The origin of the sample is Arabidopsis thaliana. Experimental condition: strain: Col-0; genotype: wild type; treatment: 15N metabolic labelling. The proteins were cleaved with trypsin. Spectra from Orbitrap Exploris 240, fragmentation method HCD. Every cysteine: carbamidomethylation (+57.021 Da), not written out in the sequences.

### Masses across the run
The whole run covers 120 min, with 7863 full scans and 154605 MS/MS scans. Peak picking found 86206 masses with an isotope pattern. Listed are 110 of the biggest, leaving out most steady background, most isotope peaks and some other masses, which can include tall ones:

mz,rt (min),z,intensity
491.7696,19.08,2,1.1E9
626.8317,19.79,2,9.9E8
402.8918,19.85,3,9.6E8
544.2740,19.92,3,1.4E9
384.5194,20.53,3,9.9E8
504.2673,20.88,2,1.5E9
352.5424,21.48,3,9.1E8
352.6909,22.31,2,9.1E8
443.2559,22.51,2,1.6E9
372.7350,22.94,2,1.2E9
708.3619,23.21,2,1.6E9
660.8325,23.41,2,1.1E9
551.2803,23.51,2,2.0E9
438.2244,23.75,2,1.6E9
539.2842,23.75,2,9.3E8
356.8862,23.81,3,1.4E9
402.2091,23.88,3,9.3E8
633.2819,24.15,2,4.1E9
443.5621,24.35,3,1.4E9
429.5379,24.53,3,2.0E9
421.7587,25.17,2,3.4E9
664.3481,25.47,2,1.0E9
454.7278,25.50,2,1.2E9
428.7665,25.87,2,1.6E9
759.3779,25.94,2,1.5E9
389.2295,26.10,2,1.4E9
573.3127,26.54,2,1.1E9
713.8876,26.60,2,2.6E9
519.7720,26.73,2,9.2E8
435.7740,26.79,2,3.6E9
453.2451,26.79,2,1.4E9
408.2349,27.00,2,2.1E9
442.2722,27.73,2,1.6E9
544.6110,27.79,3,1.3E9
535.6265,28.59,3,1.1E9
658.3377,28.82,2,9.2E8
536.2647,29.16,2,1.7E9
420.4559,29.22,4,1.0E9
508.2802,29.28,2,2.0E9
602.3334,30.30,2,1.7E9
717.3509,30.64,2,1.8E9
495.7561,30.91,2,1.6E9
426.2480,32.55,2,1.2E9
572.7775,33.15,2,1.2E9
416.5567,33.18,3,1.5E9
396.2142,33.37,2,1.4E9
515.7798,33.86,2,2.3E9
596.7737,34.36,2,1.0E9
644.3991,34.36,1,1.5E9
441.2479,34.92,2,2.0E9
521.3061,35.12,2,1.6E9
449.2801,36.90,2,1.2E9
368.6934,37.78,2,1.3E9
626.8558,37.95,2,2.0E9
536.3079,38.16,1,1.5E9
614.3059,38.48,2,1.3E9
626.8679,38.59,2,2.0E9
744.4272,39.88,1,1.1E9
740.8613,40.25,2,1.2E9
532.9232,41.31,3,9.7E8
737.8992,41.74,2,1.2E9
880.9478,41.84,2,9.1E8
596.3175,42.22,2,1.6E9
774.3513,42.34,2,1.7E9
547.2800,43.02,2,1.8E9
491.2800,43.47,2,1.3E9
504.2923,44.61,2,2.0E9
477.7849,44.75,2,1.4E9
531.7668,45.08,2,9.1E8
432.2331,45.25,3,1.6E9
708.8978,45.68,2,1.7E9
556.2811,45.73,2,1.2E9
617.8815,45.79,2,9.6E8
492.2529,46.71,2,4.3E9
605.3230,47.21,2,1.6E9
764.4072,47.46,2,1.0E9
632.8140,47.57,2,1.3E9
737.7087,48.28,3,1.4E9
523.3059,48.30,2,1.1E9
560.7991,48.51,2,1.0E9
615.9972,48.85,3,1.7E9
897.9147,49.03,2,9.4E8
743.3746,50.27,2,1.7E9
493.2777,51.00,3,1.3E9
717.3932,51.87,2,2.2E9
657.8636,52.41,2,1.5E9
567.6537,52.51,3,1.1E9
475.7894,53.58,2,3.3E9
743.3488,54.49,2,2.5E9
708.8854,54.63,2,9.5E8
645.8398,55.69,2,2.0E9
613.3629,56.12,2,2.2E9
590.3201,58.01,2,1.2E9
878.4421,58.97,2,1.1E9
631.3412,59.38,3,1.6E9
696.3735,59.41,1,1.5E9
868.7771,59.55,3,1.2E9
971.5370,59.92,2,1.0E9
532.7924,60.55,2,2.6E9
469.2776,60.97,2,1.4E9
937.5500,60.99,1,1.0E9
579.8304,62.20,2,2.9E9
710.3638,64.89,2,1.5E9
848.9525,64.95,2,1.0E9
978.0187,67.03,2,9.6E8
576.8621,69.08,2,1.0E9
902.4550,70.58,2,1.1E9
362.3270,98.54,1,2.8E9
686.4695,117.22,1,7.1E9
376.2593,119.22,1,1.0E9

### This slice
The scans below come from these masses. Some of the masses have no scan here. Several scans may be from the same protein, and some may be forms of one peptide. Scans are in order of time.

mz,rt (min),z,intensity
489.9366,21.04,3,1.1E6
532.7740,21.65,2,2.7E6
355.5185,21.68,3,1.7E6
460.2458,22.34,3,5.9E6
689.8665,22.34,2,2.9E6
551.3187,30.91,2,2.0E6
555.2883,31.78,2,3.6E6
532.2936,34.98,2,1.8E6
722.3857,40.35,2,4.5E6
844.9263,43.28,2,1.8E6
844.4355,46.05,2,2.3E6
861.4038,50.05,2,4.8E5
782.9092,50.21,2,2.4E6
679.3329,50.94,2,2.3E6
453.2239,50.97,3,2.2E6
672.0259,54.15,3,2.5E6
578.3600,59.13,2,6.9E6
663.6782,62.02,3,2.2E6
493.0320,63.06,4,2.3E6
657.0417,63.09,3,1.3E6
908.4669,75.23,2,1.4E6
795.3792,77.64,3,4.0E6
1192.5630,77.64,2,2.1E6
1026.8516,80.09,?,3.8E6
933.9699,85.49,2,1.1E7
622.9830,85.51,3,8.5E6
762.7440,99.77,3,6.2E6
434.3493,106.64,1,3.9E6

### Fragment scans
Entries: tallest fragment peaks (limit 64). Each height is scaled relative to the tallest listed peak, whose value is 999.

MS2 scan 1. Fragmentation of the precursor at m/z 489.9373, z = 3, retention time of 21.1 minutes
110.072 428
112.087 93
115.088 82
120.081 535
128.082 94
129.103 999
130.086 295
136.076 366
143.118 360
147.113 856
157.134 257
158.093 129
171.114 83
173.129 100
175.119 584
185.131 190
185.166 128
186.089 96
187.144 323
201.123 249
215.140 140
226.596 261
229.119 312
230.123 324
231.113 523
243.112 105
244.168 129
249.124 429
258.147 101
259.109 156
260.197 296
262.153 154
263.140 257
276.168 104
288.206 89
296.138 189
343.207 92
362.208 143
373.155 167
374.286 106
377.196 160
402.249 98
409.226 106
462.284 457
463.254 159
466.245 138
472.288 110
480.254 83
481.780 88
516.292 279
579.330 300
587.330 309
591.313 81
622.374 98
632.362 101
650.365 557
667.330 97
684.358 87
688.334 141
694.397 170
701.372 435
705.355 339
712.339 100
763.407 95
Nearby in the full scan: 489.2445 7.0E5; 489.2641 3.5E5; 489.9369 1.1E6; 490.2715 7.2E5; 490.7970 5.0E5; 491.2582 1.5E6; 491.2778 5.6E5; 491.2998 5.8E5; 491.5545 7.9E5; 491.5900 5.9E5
Putative peptide: ASHIGLAINQTSQK
Est. probability: 0.99
Competing matches: none
Peaks accounted for: 110.072 -> imm(H), 129.103 -> y1-H2O+, 130.086 -> y1-NH3+, 147.113 -> y1+, 258.147 -> y2-NH3+, 296.138 -> b3+, 362.208 -> y3+, 409.226 -> b4+, 463.254 -> y4+, 466.245 -> b5+, 579.330 -> b6+, 591.313 -> y5+, 622.374 -> a7+, 632.362 -> b7-H2O+, 650.365 -> b7+, 688.334 -> y6-NH3+, 705.355 -> y6+

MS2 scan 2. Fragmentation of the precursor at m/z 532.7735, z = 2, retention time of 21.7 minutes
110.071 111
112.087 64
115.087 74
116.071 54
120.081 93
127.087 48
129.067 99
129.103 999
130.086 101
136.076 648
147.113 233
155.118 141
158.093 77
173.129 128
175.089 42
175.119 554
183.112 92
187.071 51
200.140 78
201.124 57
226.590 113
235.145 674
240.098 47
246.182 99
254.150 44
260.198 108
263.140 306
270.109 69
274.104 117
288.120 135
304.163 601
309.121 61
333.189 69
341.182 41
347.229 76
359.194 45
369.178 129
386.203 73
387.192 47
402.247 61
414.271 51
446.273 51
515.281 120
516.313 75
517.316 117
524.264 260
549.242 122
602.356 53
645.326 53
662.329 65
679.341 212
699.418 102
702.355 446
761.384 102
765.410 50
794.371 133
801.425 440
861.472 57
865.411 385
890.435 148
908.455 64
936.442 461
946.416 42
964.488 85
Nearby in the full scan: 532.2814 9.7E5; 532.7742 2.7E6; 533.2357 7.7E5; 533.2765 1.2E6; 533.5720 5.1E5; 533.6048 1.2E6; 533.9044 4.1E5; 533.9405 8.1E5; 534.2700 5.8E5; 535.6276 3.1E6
Putative peptide: KAADFLDER
Est. probability: 0.99
Competing matches: none
Peaks accounted for: 112.087 -> imm(R-NH3), 120.081 -> imm(F), 158.093 -> y1-NH3+, 175.119 -> y1+, 183.112 -> b2-NH3+, 200.140 -> b2+, 254.150 -> b3-NH3+, 304.163 -> y2+, 369.178 -> b4-NH3+, 386.203 -> b4+, 524.264 -> prec-NH3++, 679.341 -> y5+, 761.384 -> b7+, 794.371 -> y6+, 865.411 -> y7+, 890.435 -> b8+, 936.442 -> y8+

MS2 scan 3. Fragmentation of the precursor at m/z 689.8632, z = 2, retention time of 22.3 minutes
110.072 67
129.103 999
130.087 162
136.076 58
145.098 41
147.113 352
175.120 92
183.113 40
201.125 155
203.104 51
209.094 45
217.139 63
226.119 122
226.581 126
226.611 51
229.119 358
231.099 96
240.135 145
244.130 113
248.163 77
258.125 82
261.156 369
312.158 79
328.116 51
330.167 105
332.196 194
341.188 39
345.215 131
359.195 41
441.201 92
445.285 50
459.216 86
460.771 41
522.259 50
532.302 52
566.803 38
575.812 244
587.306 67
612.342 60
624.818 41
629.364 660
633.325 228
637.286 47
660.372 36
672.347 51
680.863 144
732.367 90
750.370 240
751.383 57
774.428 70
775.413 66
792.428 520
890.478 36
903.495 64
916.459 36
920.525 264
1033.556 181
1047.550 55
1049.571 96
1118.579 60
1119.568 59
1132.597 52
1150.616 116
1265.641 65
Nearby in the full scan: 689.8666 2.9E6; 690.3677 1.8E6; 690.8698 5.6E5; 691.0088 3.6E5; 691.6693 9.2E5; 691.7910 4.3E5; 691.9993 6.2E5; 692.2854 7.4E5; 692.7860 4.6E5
Putative peptide: IDTEKYPSLANK
Est. probability: 0.98
Competing matches: none
Peaks accounted for: 129.103 -> y1-H2O+, 130.087 -> y1-NH3+, 136.076 -> imm(Y), 147.113 -> y1+, 201.125 -> a2+, 203.104 -> int(TE-CO), 229.119 -> b2+, 231.099 -> int(TE), 244.130 -> y2-NH3+, 261.156 -> y2+, 312.158 -> b3-H2O+, 330.167 -> b3+, 332.196 -> y3+, 359.195 -> int(TEK), 441.201 -> b4-H2O+, 445.285 -> y4+, 459.216 -> b4+, 460.771 -> y8++, 522.259 -> int(TEKY), 566.803 -> y10-H2O++, 575.812 -> y10++, 587.306 -> b5+, 612.342 -> y6-NH3+, 624.818 -> y11-NH3++, 629.364 -> y6+, 633.325 -> y11++, 680.863 -> prec-H2O++, 732.367 -> b6-H2O+, 750.370 -> b6+, 792.428 -> y7+, 903.495 -> y8-NH3+, 920.525 -> y8+, 1047.550 -> b9+, 1049.571 -> y9+, 1118.579 -> b10+, 1132.597 -> y10-H2O+, 1150.616 -> y10+, 1265.641 -> y11+

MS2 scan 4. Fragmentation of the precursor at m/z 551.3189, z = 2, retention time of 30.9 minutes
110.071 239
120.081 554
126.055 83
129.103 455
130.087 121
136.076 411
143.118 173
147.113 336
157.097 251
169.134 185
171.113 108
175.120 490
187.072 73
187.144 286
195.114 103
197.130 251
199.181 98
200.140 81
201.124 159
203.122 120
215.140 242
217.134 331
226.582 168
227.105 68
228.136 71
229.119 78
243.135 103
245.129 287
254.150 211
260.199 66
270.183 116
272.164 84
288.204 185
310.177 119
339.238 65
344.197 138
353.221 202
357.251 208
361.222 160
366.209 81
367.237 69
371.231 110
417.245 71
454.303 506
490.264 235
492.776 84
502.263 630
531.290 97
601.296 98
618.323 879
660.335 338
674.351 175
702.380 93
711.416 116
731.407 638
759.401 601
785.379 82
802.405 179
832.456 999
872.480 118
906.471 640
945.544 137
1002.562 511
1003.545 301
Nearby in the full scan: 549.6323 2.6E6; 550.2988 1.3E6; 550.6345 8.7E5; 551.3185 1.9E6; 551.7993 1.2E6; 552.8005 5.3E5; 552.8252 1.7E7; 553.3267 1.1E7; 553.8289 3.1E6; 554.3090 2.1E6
Putative peptide: VGLTIQESVR
Est. probability: 0.99
Competing matches: none
Peaks accounted for: 129.103 -> a2+, 157.097 -> b2+, 175.120 -> y1+, 254.150 -> int(GLT-H2O), 270.183 -> b3+, 272.164 -> int(GLT), 344.197 -> y3-NH3+, 353.221 -> b4-H2O+, 361.222 -> y3+, 366.209 -> y6++, 371.231 -> b4+, 490.264 -> y4+, 492.776 -> y9-H2O++, 601.296 -> y5-NH3+, 618.323 -> y5+, 731.407 -> y6+, 832.456 -> y7+, 945.544 -> y8+, 1002.562 -> y9+
Likely also present: VPFVEEQVR/2 at m/z 551.80, with 197.130 -> b2+, 531.290 -> y4+, 660.335 -> y5+, 759.401 -> y6+, 906.471 -> y7+

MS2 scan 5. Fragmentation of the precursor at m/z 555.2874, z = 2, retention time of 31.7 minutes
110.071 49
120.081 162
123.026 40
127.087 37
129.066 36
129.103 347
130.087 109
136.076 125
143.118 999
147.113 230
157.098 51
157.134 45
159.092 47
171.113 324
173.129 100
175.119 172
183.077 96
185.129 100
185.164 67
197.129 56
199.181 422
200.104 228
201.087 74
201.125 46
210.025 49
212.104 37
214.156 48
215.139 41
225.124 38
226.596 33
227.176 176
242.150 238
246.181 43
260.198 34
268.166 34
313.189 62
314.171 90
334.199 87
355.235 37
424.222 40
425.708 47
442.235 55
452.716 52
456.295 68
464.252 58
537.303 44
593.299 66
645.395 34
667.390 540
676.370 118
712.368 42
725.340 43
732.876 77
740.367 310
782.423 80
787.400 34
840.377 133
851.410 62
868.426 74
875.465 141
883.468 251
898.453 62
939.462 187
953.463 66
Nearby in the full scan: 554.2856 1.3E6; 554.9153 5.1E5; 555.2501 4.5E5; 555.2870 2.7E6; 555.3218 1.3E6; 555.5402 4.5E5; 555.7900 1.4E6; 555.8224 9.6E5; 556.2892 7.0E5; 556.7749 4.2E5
Putative peptide: GIAQFEM[Oxidation]AVK
Est. probability: 0.99
Competing matches: none
Peaks accounted for: 120.081 -> imm(F), 129.103 -> y1-H2O+, 130.087 -> y1-NH3+, 143.118 -> a2+, 147.113 -> y1+, 171.113 -> b2+, 214.156 -> a3+, 242.150 -> b3+, 246.181 -> y2+, 313.189 -> int(IAQ), 425.708 -> y7-H2O++, 464.252 -> y4+, 593.299 -> y5+, 676.370 -> y6-CH4SO+, 740.367 -> y6+, 868.426 -> y7+, 875.465 -> y8-CH4SO+, 939.462 -> y8+
Likely also present: LLTDPNPALR/2 at m/z 555.32, with 175.119 -> y1+, 227.176 -> b2+, 456.295 -> y4+, 667.390 -> y6+, 782.423 -> y7+, 883.468 -> y8+

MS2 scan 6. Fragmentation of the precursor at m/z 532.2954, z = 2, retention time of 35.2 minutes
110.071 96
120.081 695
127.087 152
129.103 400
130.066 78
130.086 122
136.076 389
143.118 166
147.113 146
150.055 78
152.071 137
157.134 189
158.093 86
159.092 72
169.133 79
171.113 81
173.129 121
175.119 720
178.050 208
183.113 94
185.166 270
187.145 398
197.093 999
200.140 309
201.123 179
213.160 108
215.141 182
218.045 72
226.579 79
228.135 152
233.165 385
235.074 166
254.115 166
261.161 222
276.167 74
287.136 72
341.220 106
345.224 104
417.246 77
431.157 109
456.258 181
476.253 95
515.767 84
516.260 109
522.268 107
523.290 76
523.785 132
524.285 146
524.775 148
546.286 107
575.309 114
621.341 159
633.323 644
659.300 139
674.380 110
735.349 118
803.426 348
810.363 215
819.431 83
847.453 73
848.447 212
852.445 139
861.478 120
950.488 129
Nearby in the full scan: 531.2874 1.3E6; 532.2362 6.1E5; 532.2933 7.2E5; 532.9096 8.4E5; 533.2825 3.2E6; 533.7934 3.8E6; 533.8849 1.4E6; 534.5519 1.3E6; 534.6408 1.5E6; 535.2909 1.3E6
Putative peptide: IFEVVAETR
Est. probability: 0.99
Competing matches: none
Peaks accounted for: 120.081 -> imm(F), 158.093 -> y1-NH3+, 175.119 -> y1+, 233.165 -> a2+, 261.161 -> b2+, 276.167 -> y2+, 476.253 -> y4+, 523.290 -> prec-H2O++, 523.785 -> prec-NH3++, 524.285 -> prec-NH3++ iso1, 575.309 -> y5+, 674.380 -> y6+, 803.426 -> y7+, 950.488 -> y8+

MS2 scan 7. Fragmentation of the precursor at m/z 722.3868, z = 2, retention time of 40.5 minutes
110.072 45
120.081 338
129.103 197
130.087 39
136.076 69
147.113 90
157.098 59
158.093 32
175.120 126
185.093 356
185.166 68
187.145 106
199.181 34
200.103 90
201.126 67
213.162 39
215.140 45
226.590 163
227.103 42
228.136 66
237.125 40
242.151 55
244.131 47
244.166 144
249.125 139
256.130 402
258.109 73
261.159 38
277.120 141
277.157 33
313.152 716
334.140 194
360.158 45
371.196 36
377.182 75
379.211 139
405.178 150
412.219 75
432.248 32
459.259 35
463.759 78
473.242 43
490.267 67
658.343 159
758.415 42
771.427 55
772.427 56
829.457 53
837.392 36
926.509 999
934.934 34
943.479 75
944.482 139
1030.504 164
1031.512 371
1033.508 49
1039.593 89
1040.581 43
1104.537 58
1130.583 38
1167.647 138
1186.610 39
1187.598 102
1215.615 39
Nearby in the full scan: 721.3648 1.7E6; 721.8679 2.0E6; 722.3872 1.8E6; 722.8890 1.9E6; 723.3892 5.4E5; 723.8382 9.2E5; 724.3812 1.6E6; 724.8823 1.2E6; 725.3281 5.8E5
Putative peptide: FEGALPANQLVER
Est. probability: 0.99
Competing matches: none
Peaks accounted for: 120.081 -> imm(F), 158.093 -> y1-NH3+, 175.120 -> y1+, 242.151 -> int(GAL), 249.125 -> a2+, 258.109 -> int(EGA), 277.120 -> b2+, 334.140 -> b3+, 371.196 -> y6-NH3++, 377.182 -> a4+, 405.178 -> b4+, 463.759 -> y8++, 758.415 -> y6+, 829.457 -> y7+, 926.509 -> y8+, 1039.593 -> y9+, 1167.647 -> y11+

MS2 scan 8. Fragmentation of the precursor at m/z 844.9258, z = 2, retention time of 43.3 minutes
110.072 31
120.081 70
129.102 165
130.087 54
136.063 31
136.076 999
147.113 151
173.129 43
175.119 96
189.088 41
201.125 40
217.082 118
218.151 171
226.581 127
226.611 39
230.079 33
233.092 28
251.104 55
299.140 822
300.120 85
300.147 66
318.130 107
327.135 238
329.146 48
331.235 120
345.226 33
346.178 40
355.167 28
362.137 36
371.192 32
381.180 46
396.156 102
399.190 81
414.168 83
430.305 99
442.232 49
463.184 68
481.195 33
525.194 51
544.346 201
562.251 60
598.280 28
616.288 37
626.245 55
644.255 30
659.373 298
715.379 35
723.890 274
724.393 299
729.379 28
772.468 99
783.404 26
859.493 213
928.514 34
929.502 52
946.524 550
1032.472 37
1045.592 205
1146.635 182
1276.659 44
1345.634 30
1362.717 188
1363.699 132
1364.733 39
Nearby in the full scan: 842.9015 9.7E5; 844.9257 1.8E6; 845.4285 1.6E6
Putative peptide: YYSETVSSLN[Deamidated]NVLAK
Est. probability: 0.95
Competing matches: none
Peaks accounted for: 129.102 -> y1-H2O+, 130.087 -> y1-NH3+, 136.076 -> imm(Y), 147.113 -> y1+, 189.088 -> int(SE-CO), 201.125 -> y2-NH3+, 217.082 -> int(SE), 218.151 -> y2+, 230.079 -> int(N[Deamidated]N), 233.092 -> int(YS-H2O), 251.104 -> int(YS), 299.140 -> a2+, 300.120 -> int(SET-H2O), 318.130 -> int(SET), 327.135 -> b2+, 329.146 -> int(N[Deamidated]NV), 331.235 -> y3+, 396.156 -> b3-H2O+, 414.168 -> b3+, 430.305 -> y4+, 442.232 -> int(LN[Deamidated]NV), 481.195 -> int(YSET), 525.194 -> b4-H2O+, 544.346 -> y5+, 626.245 -> b5-H2O+, 644.255 -> b5+, 659.373 -> y6+, 859.493 -> y8+, 928.514 -> y9-H2O+, 929.502 -> y9-NH3+, 946.524 -> y9+, 1045.592 -> y10+, 1146.635 -> y11+, 1362.717 -> y13+

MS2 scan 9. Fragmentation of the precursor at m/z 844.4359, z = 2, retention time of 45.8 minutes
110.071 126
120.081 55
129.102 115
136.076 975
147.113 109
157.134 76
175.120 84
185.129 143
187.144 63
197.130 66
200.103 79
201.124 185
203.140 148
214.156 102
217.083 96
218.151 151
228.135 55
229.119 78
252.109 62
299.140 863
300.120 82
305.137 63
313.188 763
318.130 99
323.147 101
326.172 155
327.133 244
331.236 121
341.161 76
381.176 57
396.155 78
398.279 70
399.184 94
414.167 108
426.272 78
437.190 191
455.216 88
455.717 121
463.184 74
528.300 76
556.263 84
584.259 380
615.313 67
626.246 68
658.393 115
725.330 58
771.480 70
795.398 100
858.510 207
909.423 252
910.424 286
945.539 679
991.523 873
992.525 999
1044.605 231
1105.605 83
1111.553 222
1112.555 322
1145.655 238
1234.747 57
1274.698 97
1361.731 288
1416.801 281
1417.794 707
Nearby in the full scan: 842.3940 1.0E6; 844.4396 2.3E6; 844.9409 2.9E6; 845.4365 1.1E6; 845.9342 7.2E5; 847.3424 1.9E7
Against scan 8, the neutral mass is about 0.98 Da lighter. Recurring here: that scan's b2+, b3+, y1+, y2+ and y3+. Moved by the same mass: that scan's y6+ to 658.393, y8+ to 858.510, y9+ to 945.539, y10+ to 1044.605, y11+ to 1145.655.
Putative peptide: YYSETVSSLNNVLAK
Est. probability: 0.99
Competing matches: none
Peaks accounted for: 129.102 -> y1-H2O+, 136.076 -> imm(Y), 147.113 -> y1+, 201.124 -> y2-NH3+, 218.151 -> y2+, 299.140 -> a2+, 300.120 -> int(SET-H2O), 318.130 -> int(SET), 327.133 -> b2+, 331.236 -> y3+, 396.155 -> b3-H2O+, 414.167 -> b3+, 626.246 -> b5-H2O+, 658.393 -> y6+, 771.480 -> y7+, 858.510 -> y8+, 945.539 -> y9+, 1044.605 -> y10+, 1145.655 -> y11+, 1274.698 -> y12+, 1361.731 -> y13+

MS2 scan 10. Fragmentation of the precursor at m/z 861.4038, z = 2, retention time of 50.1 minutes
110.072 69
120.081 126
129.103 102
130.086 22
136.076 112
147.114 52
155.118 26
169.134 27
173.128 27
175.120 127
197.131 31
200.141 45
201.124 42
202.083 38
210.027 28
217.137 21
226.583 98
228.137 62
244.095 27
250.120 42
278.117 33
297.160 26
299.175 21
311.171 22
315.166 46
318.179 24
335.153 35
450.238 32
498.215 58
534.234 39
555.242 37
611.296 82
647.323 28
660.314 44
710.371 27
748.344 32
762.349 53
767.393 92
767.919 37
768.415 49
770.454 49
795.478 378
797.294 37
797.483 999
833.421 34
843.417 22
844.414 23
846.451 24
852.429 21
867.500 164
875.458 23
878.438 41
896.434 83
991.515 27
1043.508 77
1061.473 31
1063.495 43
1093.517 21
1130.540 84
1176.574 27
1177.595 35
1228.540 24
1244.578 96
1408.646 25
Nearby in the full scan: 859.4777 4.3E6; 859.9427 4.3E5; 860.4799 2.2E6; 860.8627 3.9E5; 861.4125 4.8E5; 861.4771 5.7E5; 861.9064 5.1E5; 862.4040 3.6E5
Putative peptide: LSNYNSFEGVLYCR
Est. probability: 0.99
Competing matches: none
Peaks accounted for: 120.081 -> imm(F), 136.076 -> imm(Y), 173.128 -> a2+, 175.120 -> y1+, 201.124 -> b2+, 297.160 -> b3-H2O+, 315.166 -> b3+, 335.153 -> y2+, 498.215 -> y3+, 611.296 -> y4+, 710.371 -> y5+, 767.393 -> y6+, 878.438 -> y7-H2O+, 896.434 -> y7+, 1043.508 -> y8+, 1093.517 -> b10-H2O+, 1130.540 -> y9+, 1244.578 -> y10+

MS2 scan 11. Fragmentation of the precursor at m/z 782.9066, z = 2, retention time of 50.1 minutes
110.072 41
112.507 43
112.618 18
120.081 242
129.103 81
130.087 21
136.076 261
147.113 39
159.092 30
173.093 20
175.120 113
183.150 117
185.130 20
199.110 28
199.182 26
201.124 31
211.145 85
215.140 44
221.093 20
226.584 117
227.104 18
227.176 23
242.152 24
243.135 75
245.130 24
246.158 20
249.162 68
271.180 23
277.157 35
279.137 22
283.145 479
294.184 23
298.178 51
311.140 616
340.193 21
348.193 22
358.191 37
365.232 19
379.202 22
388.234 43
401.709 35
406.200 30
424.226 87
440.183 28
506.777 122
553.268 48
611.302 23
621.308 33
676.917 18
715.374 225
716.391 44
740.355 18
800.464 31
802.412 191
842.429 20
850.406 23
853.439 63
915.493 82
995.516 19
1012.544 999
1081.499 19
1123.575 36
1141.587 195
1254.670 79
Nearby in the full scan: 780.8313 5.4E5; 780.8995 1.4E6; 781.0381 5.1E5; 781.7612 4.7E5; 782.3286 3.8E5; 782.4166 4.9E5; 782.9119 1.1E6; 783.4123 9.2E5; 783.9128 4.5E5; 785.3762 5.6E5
Putative peptide: FYIQ[Deamidated]PLSPTEAAAR
Est. probability: 0.99
Competing matches: none
Peaks accounted for: 120.081 -> imm(F), 136.076 -> imm(Y), 175.120 -> y1+, 183.150 -> int(PL-CO), 199.110 -> int(PT), 201.124 -> int(LS), 211.145 -> int(PL), 215.140 -> int(IQ[Deamidated]-CO), 227.104 -> int(Q[Deamidated]P), 243.135 -> int(IQ[Deamidated]), 246.158 -> y2+, 249.162 -> int(YI-CO), 277.157 -> int(YI), 283.145 -> a2+, 298.178 -> int(PLS), 311.140 -> b2+, 358.191 -> y7++, 388.234 -> y4+, 401.709 -> y8++, 406.200 -> int(YIQ[Deamidated]), 424.226 -> b3+, 506.777 -> y10++, 553.268 -> b4+, 715.374 -> y7+, 802.412 -> y8+, 915.493 -> y9+, 995.516 -> y10-NH3+, 1012.544 -> y10+, 1123.575 -> y11-H2O+, 1141.587 -> y11+, 1254.670 -> y12+

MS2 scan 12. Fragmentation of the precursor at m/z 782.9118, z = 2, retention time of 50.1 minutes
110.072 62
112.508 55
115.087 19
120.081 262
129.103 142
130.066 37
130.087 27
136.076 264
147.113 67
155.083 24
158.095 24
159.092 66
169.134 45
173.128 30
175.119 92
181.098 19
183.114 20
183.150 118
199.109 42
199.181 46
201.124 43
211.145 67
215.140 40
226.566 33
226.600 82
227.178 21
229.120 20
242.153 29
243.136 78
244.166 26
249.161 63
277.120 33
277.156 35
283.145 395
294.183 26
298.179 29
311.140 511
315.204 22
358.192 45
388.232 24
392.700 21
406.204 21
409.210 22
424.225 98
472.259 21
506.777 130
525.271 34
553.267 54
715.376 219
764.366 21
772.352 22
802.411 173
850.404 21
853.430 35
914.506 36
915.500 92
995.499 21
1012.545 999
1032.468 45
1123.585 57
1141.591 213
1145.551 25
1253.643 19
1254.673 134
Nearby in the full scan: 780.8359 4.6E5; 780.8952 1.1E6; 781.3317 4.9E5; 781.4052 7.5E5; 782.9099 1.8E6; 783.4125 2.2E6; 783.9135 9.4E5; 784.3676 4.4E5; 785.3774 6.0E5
The same precursor as scan 11 and at about the same time. Recurring here: scan 11's y7+, y7++, y8+, y9+, y10+, y10++, y11+ and y12+.
Putative peptide: FYIQ[Deamidated]PLSPTEAAAR
Est. probability: 0.99
Competing matches: none
Peaks accounted for: 120.081 -> imm(F), 136.076 -> imm(Y), 158.095 -> y1-NH3+, 173.128 -> int(LS-CO), 175.119 -> y1+, 181.098 -> int(PT-H2O), 183.114 -> int(LS-H2O), 183.150 -> int(PL-CO), 199.109 -> int(PT), 201.124 -> int(LS), 211.145 -> int(PL), 215.140 -> int(IQ[Deamidated]-CO), 243.136 -> int(IQ[Deamidated]), 249.161 -> int(YI-CO), 277.156 -> int(YI), 283.145 -> a2+, 298.179 -> int(PLS), 311.140 -> b2+, 358.192 -> y7++, 388.232 -> y4+, 392.700 -> y8-H2O++, 424.225 -> b3+, 506.777 -> y10++, 525.271 -> a4+, 553.267 -> b4+, 715.376 -> y7+, 802.411 -> y8+, 915.500 -> y9+, 1012.545 -> y10+, 1123.585 -> y11-H2O+, 1141.591 -> y11+, 1254.673 -> y12+

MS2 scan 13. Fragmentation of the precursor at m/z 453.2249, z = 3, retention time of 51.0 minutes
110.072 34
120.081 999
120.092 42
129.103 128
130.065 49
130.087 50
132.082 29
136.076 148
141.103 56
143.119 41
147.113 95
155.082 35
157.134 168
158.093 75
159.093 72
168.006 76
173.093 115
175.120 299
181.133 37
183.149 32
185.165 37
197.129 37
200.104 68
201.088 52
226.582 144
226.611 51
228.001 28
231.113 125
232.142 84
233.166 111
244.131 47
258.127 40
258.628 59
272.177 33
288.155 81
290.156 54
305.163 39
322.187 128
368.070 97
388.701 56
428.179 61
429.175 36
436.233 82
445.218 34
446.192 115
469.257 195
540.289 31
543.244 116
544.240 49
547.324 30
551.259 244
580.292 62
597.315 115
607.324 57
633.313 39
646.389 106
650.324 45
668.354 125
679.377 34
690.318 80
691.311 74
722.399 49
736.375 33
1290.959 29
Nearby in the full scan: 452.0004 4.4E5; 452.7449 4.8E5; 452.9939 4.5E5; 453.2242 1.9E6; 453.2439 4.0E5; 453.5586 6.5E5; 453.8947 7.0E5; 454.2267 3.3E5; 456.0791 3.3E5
Putative peptide: KDDSPFAQFFR
Est. probability: 0.99
Competing matches: none
Peaks accounted for: 120.081 -> imm(F), 158.093 -> y1-NH3+, 175.120 -> y1+, 200.104 -> int(AQ), 244.131 -> b2+, 305.163 -> y2-NH3+, 322.187 -> y2+, 428.179 -> b4-H2O+, 446.192 -> b4+, 469.257 -> y3+, 543.244 -> b5+, 580.292 -> y4-NH3+, 597.315 -> y4+, 668.354 -> y5+, 690.318 -> b6+

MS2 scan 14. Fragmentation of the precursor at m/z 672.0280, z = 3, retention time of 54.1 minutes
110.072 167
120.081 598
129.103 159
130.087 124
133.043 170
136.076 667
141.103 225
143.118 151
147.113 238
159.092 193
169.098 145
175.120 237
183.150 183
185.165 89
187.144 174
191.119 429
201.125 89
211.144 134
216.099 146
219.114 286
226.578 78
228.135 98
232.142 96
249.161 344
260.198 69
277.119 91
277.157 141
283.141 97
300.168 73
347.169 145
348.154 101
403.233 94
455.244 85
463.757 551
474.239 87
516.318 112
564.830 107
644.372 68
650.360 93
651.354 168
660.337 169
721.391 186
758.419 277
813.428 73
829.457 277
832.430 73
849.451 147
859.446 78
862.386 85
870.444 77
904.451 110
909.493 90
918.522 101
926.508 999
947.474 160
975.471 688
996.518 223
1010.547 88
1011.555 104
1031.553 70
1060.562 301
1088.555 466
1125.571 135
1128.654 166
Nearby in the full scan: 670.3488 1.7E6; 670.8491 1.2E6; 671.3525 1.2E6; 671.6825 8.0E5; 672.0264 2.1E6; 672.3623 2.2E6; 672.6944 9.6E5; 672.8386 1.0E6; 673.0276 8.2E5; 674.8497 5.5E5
Against scan 7, the neutral mass is about 570.30 Da heavier. The peaks in common include that scan's y1+, y6+, y7+, y8+ and y8++. Shifted by that mass: that scan's b4+ to 975.471 (b8+ here).
Putative peptide: LWDRFEGALPANQLVER
Est. probability: 0.99
Competing matches: none
Peaks accounted for: 120.081 -> imm(F), 159.092 -> imm(W), 175.120 -> y1+, 283.141 -> int(PAN), 300.168 -> b2+, 403.233 -> y3+, 455.244 -> y8-NH3++, 463.757 -> y8++, 516.318 -> y4+, 644.372 -> y5+, 758.419 -> y6+, 829.457 -> y7+, 909.493 -> y8-NH3+, 926.508 -> y8+, 947.474 -> a8+, 975.471 -> b8+, 1060.562 -> a9+, 1088.555 -> b9+

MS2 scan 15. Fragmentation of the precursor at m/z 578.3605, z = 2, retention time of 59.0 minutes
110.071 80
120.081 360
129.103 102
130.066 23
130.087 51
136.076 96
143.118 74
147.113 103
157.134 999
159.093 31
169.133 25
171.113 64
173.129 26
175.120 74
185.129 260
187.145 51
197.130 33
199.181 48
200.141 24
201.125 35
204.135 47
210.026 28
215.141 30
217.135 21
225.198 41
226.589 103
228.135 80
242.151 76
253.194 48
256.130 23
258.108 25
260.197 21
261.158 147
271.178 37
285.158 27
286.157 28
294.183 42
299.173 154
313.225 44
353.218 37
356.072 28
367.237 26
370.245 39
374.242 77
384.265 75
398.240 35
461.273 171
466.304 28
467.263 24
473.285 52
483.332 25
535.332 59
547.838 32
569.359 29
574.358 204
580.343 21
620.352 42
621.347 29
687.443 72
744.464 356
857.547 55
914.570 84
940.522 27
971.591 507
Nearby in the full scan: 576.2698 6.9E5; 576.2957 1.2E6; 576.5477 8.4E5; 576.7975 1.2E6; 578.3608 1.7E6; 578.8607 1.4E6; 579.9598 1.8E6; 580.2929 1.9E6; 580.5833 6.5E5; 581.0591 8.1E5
Putative peptide: ALGGLGILSLGGK
Est. probability: 0.99
Competing matches: none
Peaks accounted for: 129.103 -> y1-H2O+, 130.087 -> y1-NH3+, 143.118 -> int(LG-CO), 147.113 -> y1+, 157.134 -> a2+, 171.113 -> int(LG), 173.129 -> int(LS-CO), 185.129 -> b2+, 201.125 -> int(LS), 204.135 -> y2+, 228.135 -> int(LGG), 242.151 -> b3+, 261.158 -> y3+, 271.178 -> a4+, 285.158 -> int(GGLG), 299.173 -> b4+, 374.242 -> y4+, 461.273 -> y5+, 569.359 -> prec-H2O++, 574.358 -> y6+, 687.443 -> y7+, 744.464 -> y8+, 857.547 -> y9+, 914.570 -> y10+, 971.591 -> y11+

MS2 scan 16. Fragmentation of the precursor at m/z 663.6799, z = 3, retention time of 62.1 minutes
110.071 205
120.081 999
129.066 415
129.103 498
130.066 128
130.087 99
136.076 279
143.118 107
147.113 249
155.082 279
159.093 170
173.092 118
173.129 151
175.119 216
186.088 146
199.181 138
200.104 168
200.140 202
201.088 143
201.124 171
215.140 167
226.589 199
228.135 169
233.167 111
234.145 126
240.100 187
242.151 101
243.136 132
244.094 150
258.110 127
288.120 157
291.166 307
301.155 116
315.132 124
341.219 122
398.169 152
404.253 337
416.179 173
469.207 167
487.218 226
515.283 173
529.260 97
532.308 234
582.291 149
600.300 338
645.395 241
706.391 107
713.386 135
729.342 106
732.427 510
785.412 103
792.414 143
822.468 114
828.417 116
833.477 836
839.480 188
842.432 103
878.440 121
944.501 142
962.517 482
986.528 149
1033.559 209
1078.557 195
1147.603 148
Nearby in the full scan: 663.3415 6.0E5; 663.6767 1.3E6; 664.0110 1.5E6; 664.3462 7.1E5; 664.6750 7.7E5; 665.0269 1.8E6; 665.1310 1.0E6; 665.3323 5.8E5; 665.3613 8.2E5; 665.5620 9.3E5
Putative peptide: AGATDAILENAETSLQLGSK
Est. probability: 0.99
Competing matches: none
Peaks accounted for: 129.066 -> b2+, 129.103 -> y1-H2O+, 130.087 -> y1-NH3+, 147.113 -> y1+, 155.082 -> int(AT-H2O), 173.092 -> int(AT), 173.129 -> int(SL-CO), 186.088 -> int(NA), 200.104 -> b3+, 201.088 -> int(AE), 201.124 -> int(SL), 215.140 -> int(LE-CO), 234.145 -> y2+, 242.151 -> int(LQ), 243.136 -> int(LE), 244.094 -> int(EN), 288.120 -> int(ATD), 291.166 -> y3+, 301.155 -> b4+, 315.132 -> int(ENA), 398.169 -> b5-H2O+, 404.253 -> y4+, 416.179 -> b5+, 469.207 -> b6-H2O+, 487.218 -> b6+, 515.283 -> y5-NH3+, 532.308 -> y5+, 582.291 -> b7-H2O+, 600.300 -> b7+, 645.395 -> y6+, 713.386 -> b8+, 732.427 -> y7+, 833.477 -> y8+, 842.432 -> b9+, 944.501 -> y9-H2O+, 962.517 -> y9+, 1033.559 -> y10+, 1147.603 -> y11+

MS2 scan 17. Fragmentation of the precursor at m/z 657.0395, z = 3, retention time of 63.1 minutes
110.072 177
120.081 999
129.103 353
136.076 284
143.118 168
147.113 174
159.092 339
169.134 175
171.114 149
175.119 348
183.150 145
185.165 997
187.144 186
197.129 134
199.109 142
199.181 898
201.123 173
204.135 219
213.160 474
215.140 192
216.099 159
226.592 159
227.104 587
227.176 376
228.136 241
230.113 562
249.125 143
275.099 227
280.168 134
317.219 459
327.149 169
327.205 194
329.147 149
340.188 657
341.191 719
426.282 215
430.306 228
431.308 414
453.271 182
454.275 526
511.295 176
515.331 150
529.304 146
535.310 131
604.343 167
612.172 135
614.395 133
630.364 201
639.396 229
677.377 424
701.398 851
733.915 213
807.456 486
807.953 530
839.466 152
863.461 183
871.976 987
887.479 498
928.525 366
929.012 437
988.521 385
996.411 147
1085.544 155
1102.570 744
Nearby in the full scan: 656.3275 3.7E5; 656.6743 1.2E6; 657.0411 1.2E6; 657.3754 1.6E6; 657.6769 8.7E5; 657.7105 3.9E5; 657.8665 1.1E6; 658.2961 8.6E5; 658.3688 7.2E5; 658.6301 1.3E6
Putative peptide: ILEFLFHSRPDLVNIR
Est. probability: 0.98
Competing matches: none
Peaks accounted for: 110.072 -> imm(H), 120.081 -> imm(F), 175.119 -> y1+, 199.181 -> a2+, 227.176 -> b2+, 327.205 -> int(LVN), 535.310 -> y9++, 614.395 -> y5+, 677.377 -> y11++, 733.915 -> y12++, 807.456 -> y13++, 807.953 -> y13++ iso1, 863.461 -> y14-NH3++, 871.976 -> y14++, 928.525 -> y15++

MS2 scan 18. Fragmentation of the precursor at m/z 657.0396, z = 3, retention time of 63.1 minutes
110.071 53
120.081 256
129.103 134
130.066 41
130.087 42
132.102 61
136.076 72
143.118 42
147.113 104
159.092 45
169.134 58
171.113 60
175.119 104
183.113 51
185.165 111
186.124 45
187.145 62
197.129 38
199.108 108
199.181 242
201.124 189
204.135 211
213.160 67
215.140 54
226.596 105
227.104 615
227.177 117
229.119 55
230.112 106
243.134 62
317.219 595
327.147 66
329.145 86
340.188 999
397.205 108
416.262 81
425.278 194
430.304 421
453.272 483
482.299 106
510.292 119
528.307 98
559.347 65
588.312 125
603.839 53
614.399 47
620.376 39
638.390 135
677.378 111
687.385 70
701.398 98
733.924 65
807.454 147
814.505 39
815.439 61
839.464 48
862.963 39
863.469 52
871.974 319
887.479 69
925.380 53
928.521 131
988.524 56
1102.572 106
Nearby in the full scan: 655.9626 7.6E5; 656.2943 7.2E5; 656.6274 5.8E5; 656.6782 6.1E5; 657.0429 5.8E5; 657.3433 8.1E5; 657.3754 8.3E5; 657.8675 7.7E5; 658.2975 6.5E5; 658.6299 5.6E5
The same precursor as scan 17 and at about the same time. The peaks in common include that scan's b2+, y1+, y5+, y11++, y12++, y13++, y14++ and y15++.
Putative peptide: ILEFLFHSRPDLVNIR
Est. probability: 0.99
Competing matches: none
Peaks accounted for: 110.071 -> imm(H), 120.081 -> imm(F), 175.119 -> y1+, 199.181 -> a2+, 227.177 -> b2+, 603.839 -> y10++, 614.399 -> y5+, 677.378 -> y11++, 733.924 -> y12++, 807.454 -> y13++, 862.963 -> y14-H2O++, 863.469 -> y14-NH3++, 871.974 -> y14++, 928.521 -> y15++

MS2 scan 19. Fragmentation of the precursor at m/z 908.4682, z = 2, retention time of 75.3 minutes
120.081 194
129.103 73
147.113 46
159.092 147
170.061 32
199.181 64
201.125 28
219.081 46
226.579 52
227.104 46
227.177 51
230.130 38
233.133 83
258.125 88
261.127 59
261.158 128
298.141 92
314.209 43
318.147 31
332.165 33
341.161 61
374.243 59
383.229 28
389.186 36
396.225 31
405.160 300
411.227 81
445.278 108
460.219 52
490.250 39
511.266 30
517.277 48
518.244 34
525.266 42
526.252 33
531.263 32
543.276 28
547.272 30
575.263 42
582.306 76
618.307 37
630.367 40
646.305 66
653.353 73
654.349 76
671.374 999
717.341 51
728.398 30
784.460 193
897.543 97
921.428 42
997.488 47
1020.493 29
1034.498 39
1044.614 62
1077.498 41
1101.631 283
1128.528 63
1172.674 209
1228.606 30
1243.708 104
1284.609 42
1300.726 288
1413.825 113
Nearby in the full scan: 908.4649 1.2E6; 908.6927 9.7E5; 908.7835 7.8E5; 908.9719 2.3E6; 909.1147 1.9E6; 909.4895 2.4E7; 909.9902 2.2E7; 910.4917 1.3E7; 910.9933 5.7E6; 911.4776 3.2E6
Putative peptide: LLTGFGVMSDDVSFLSK
Est. probability: 0.90
Competing matches: none
Peaks accounted for: 120.081 -> imm(F), 129.103 -> y1-H2O+, 147.113 -> y1+, 199.181 -> a2+, 227.177 -> b2+, 997.488 -> y9+, 1128.528 -> y10+, 1284.609 -> y12+

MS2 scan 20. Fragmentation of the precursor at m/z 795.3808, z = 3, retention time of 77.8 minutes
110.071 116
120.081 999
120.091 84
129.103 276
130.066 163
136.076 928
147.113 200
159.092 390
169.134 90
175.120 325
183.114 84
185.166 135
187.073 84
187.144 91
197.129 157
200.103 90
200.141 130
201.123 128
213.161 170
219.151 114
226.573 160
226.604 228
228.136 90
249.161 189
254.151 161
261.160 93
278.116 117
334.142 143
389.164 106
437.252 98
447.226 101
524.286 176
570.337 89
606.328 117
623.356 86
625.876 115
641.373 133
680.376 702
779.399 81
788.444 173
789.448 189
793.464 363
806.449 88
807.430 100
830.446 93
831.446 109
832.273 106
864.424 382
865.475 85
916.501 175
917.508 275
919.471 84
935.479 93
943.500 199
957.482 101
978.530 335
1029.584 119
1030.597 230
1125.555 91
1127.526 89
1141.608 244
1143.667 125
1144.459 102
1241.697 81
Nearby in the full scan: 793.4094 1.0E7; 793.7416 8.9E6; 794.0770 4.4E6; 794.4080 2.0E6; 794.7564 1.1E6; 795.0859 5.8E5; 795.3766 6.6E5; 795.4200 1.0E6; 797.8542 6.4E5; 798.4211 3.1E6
Putative peptide: WDGDDQDLAQVYNALGVSYVR
Est. probability: 0.99
Competing matches: none
Peaks accounted for: 136.076 -> imm(Y), 159.092 -> imm(W), 175.120 -> y1+, 437.252 -> y3+, 524.286 -> y4+, 606.328 -> y5-NH3+, 623.356 -> y5+, 680.376 -> y6+, 793.464 -> y7+, 832.273 -> b7+, 978.530 -> y9+, 1141.608 -> y10+, 1144.459 -> b10+

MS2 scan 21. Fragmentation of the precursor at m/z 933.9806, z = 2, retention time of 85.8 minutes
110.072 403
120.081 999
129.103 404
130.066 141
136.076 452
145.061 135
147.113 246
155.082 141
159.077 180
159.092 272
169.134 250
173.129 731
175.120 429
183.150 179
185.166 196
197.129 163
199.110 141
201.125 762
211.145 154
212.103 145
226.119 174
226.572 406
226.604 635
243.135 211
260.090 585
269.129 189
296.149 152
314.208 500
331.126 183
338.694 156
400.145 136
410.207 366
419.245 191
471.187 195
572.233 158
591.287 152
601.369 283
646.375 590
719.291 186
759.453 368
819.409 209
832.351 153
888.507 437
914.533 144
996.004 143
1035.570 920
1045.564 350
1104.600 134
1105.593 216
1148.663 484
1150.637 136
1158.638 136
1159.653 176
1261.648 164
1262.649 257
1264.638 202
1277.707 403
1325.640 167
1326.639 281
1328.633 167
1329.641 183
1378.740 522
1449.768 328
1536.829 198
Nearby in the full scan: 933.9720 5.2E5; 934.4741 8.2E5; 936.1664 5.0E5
Putative peptide: SGDASATELFELGAVMLR
Est. probability: 0.90
Competing matches: none
Peaks accounted for: 120.081 -> imm(F), 145.061 -> b2+, 175.120 -> y1+, 260.090 -> b3+, 331.126 -> b4+, 400.145 -> b5-H2O+, 419.245 -> y3+, 471.187 -> b6-H2O+, 572.233 -> b7-H2O+, 646.375 -> y6+, 719.291 -> b8+, 759.453 -> y7+, 888.507 -> y8+, 1035.570 -> y9+, 1148.663 -> y10+, 1277.707 -> y11+, 1378.740 -> y12+, 1449.768 -> y13+, 1536.829 -> y14+

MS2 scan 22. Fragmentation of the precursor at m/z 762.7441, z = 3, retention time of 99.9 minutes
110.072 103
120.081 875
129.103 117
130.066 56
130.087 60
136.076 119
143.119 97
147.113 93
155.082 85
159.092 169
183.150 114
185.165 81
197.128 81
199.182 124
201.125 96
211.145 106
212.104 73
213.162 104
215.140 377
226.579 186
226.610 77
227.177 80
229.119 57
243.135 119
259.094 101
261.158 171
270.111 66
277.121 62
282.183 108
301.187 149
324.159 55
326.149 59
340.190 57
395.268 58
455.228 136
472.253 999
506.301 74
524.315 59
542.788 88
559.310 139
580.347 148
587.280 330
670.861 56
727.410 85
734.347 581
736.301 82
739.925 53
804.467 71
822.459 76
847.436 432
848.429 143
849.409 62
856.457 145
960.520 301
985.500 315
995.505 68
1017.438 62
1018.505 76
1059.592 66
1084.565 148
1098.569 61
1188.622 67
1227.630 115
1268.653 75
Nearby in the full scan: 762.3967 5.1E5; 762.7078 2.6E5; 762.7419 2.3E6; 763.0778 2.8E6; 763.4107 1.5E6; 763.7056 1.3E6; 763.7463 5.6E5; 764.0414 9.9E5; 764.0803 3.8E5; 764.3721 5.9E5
Putative peptide: ELPLALNAFEEVLLFDPNNK
Est. probability: 0.99
Competing matches: none
Peaks accounted for: 120.081 -> imm(F), 129.103 -> y1-H2O+, 130.087 -> y1-NH3+, 147.113 -> y1+, 183.150 -> int(LP-CO), 185.165 -> int(VL-CO), 199.182 -> int(LL-CO), 201.125 -> int(EV-CO), 211.145 -> int(LP), 212.104 -> int(PN), 213.162 -> int(VL), 215.140 -> a2+, 227.177 -> int(LL), 229.119 -> int(EV), 243.135 -> b2+, 259.094 -> int(EE), 261.158 -> y2+, 277.121 -> int(FE), 282.183 -> int(PLA), 326.149 -> int(PNN), 340.190 -> b3+, 395.268 -> int(LPLA), 455.228 -> y4-NH3+, 472.253 -> y4+, 506.301 -> b5-H2O+, 524.315 -> b5+, 580.347 -> int(PLALNA), 587.280 -> y5+, 734.347 -> y6+, 804.467 -> b8-H2O+, 822.459 -> b8+, 847.436 -> y7+, 960.520 -> y8+, 1059.592 -> y9+, 1098.569 -> b10+, 1188.622 -> y10+, 1227.630 -> b11+

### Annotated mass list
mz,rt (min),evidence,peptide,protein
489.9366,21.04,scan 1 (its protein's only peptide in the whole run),ASHIGLAINQTSQK,SYP32 (rests on one peptide)
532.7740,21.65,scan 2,KAADFLDER,KEA3
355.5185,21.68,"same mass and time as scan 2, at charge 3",KAADFLDER,KEA3
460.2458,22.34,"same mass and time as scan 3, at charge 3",IDTEKYPSLANK,At1g43560 (or a close relative)
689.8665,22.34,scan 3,IDTEKYPSLANK,At1g43560 (or a close relative)
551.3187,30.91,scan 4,VGLTIQESVR,KEA3
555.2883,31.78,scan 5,GIAQFEM[Oxidation]AVK,PYG7
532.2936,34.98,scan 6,IFEVVAETR,KEA3
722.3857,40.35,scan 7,FEGALPANQLVER,At1g43560
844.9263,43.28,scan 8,YYSETVSSLN[Deamidated]NVLAK,PSBQ2
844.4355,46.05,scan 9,YYSETVSSLNNVLAK,PSBQ2
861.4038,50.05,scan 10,LSNYNSFEGVLYCR,WLIM1
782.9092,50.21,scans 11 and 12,FYIQ[Deamidated]PLSPTEAAAR,PSBQ2
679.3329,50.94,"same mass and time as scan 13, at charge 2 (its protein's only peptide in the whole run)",KDDSPFAQFFR,Uncharacterized protein At5g13720 (Q8L645) (rests on one peptide)
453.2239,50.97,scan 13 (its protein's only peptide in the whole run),KDDSPFAQFFR,Uncharacterized protein At5g13720 (Q8L645) (rests on one peptide)
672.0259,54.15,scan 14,LWDRFEGALPANQLVER,At1g43560
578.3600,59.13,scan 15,ALGGLGILSLGGK,KEA3
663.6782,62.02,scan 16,AGATDAILENAETSLQLGSK,KEA3
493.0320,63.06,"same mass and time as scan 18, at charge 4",ILEFLFHSRPDLVNIR,KEA3
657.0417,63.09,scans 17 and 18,ILEFLFHSRPDLVNIR,KEA3
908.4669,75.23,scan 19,LLTGFGVMSDDVSFLSK,KEA3
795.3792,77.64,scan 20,WDGDDQDLAQVYNALGVSYVR,PYG7
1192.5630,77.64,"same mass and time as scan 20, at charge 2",WDGDDQDLAQVYNALGVSYVR,PYG7
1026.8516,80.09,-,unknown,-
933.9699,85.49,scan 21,SGDASATELFELGAVMLR,PYG7
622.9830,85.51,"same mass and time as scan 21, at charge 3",SGDASATELFELGAVMLR,PYG7
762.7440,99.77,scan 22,ELPLALNAFEEVLLFDPNNK,PYG7
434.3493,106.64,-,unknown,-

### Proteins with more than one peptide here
- Scans 2, 4, 6, 15, 16, 17, 18 and 19: 7 peptides of K(+) efflux antiporter 3, chloroplastic (KEA3, Q9M0Z3). These scans cover residues 213-228, 308-320, 326-334, 438-447, 500-508 and 642-678 of its 776 residues.
- Scans 3, 7 and 14: 3 peptides of Thioredoxin Y2, chloroplastic (At1g43560, Q8L7S9). These scans cover residues 114-125 and 142-158 of its 167 residues. 1 of the peptides could also come from a close relative.
- Scans 5, 20, 21 and 22: 4 peptides of Tetratricopeptide repeat domain-containing protein PYG7, chloroplastic (PYG7, B9DHG0). These scans cover residues 163-180, 198-218, 225-234 and 255-274 of its 301 residues.
- Scans 8, 9, 11 and 12: 2 peptides of Oxygen-evolving enhancer protein 3-2, chloroplastic (PSBQ2, Q41932). These scans cover residues 119-132 and 214-228 of its 230 residues.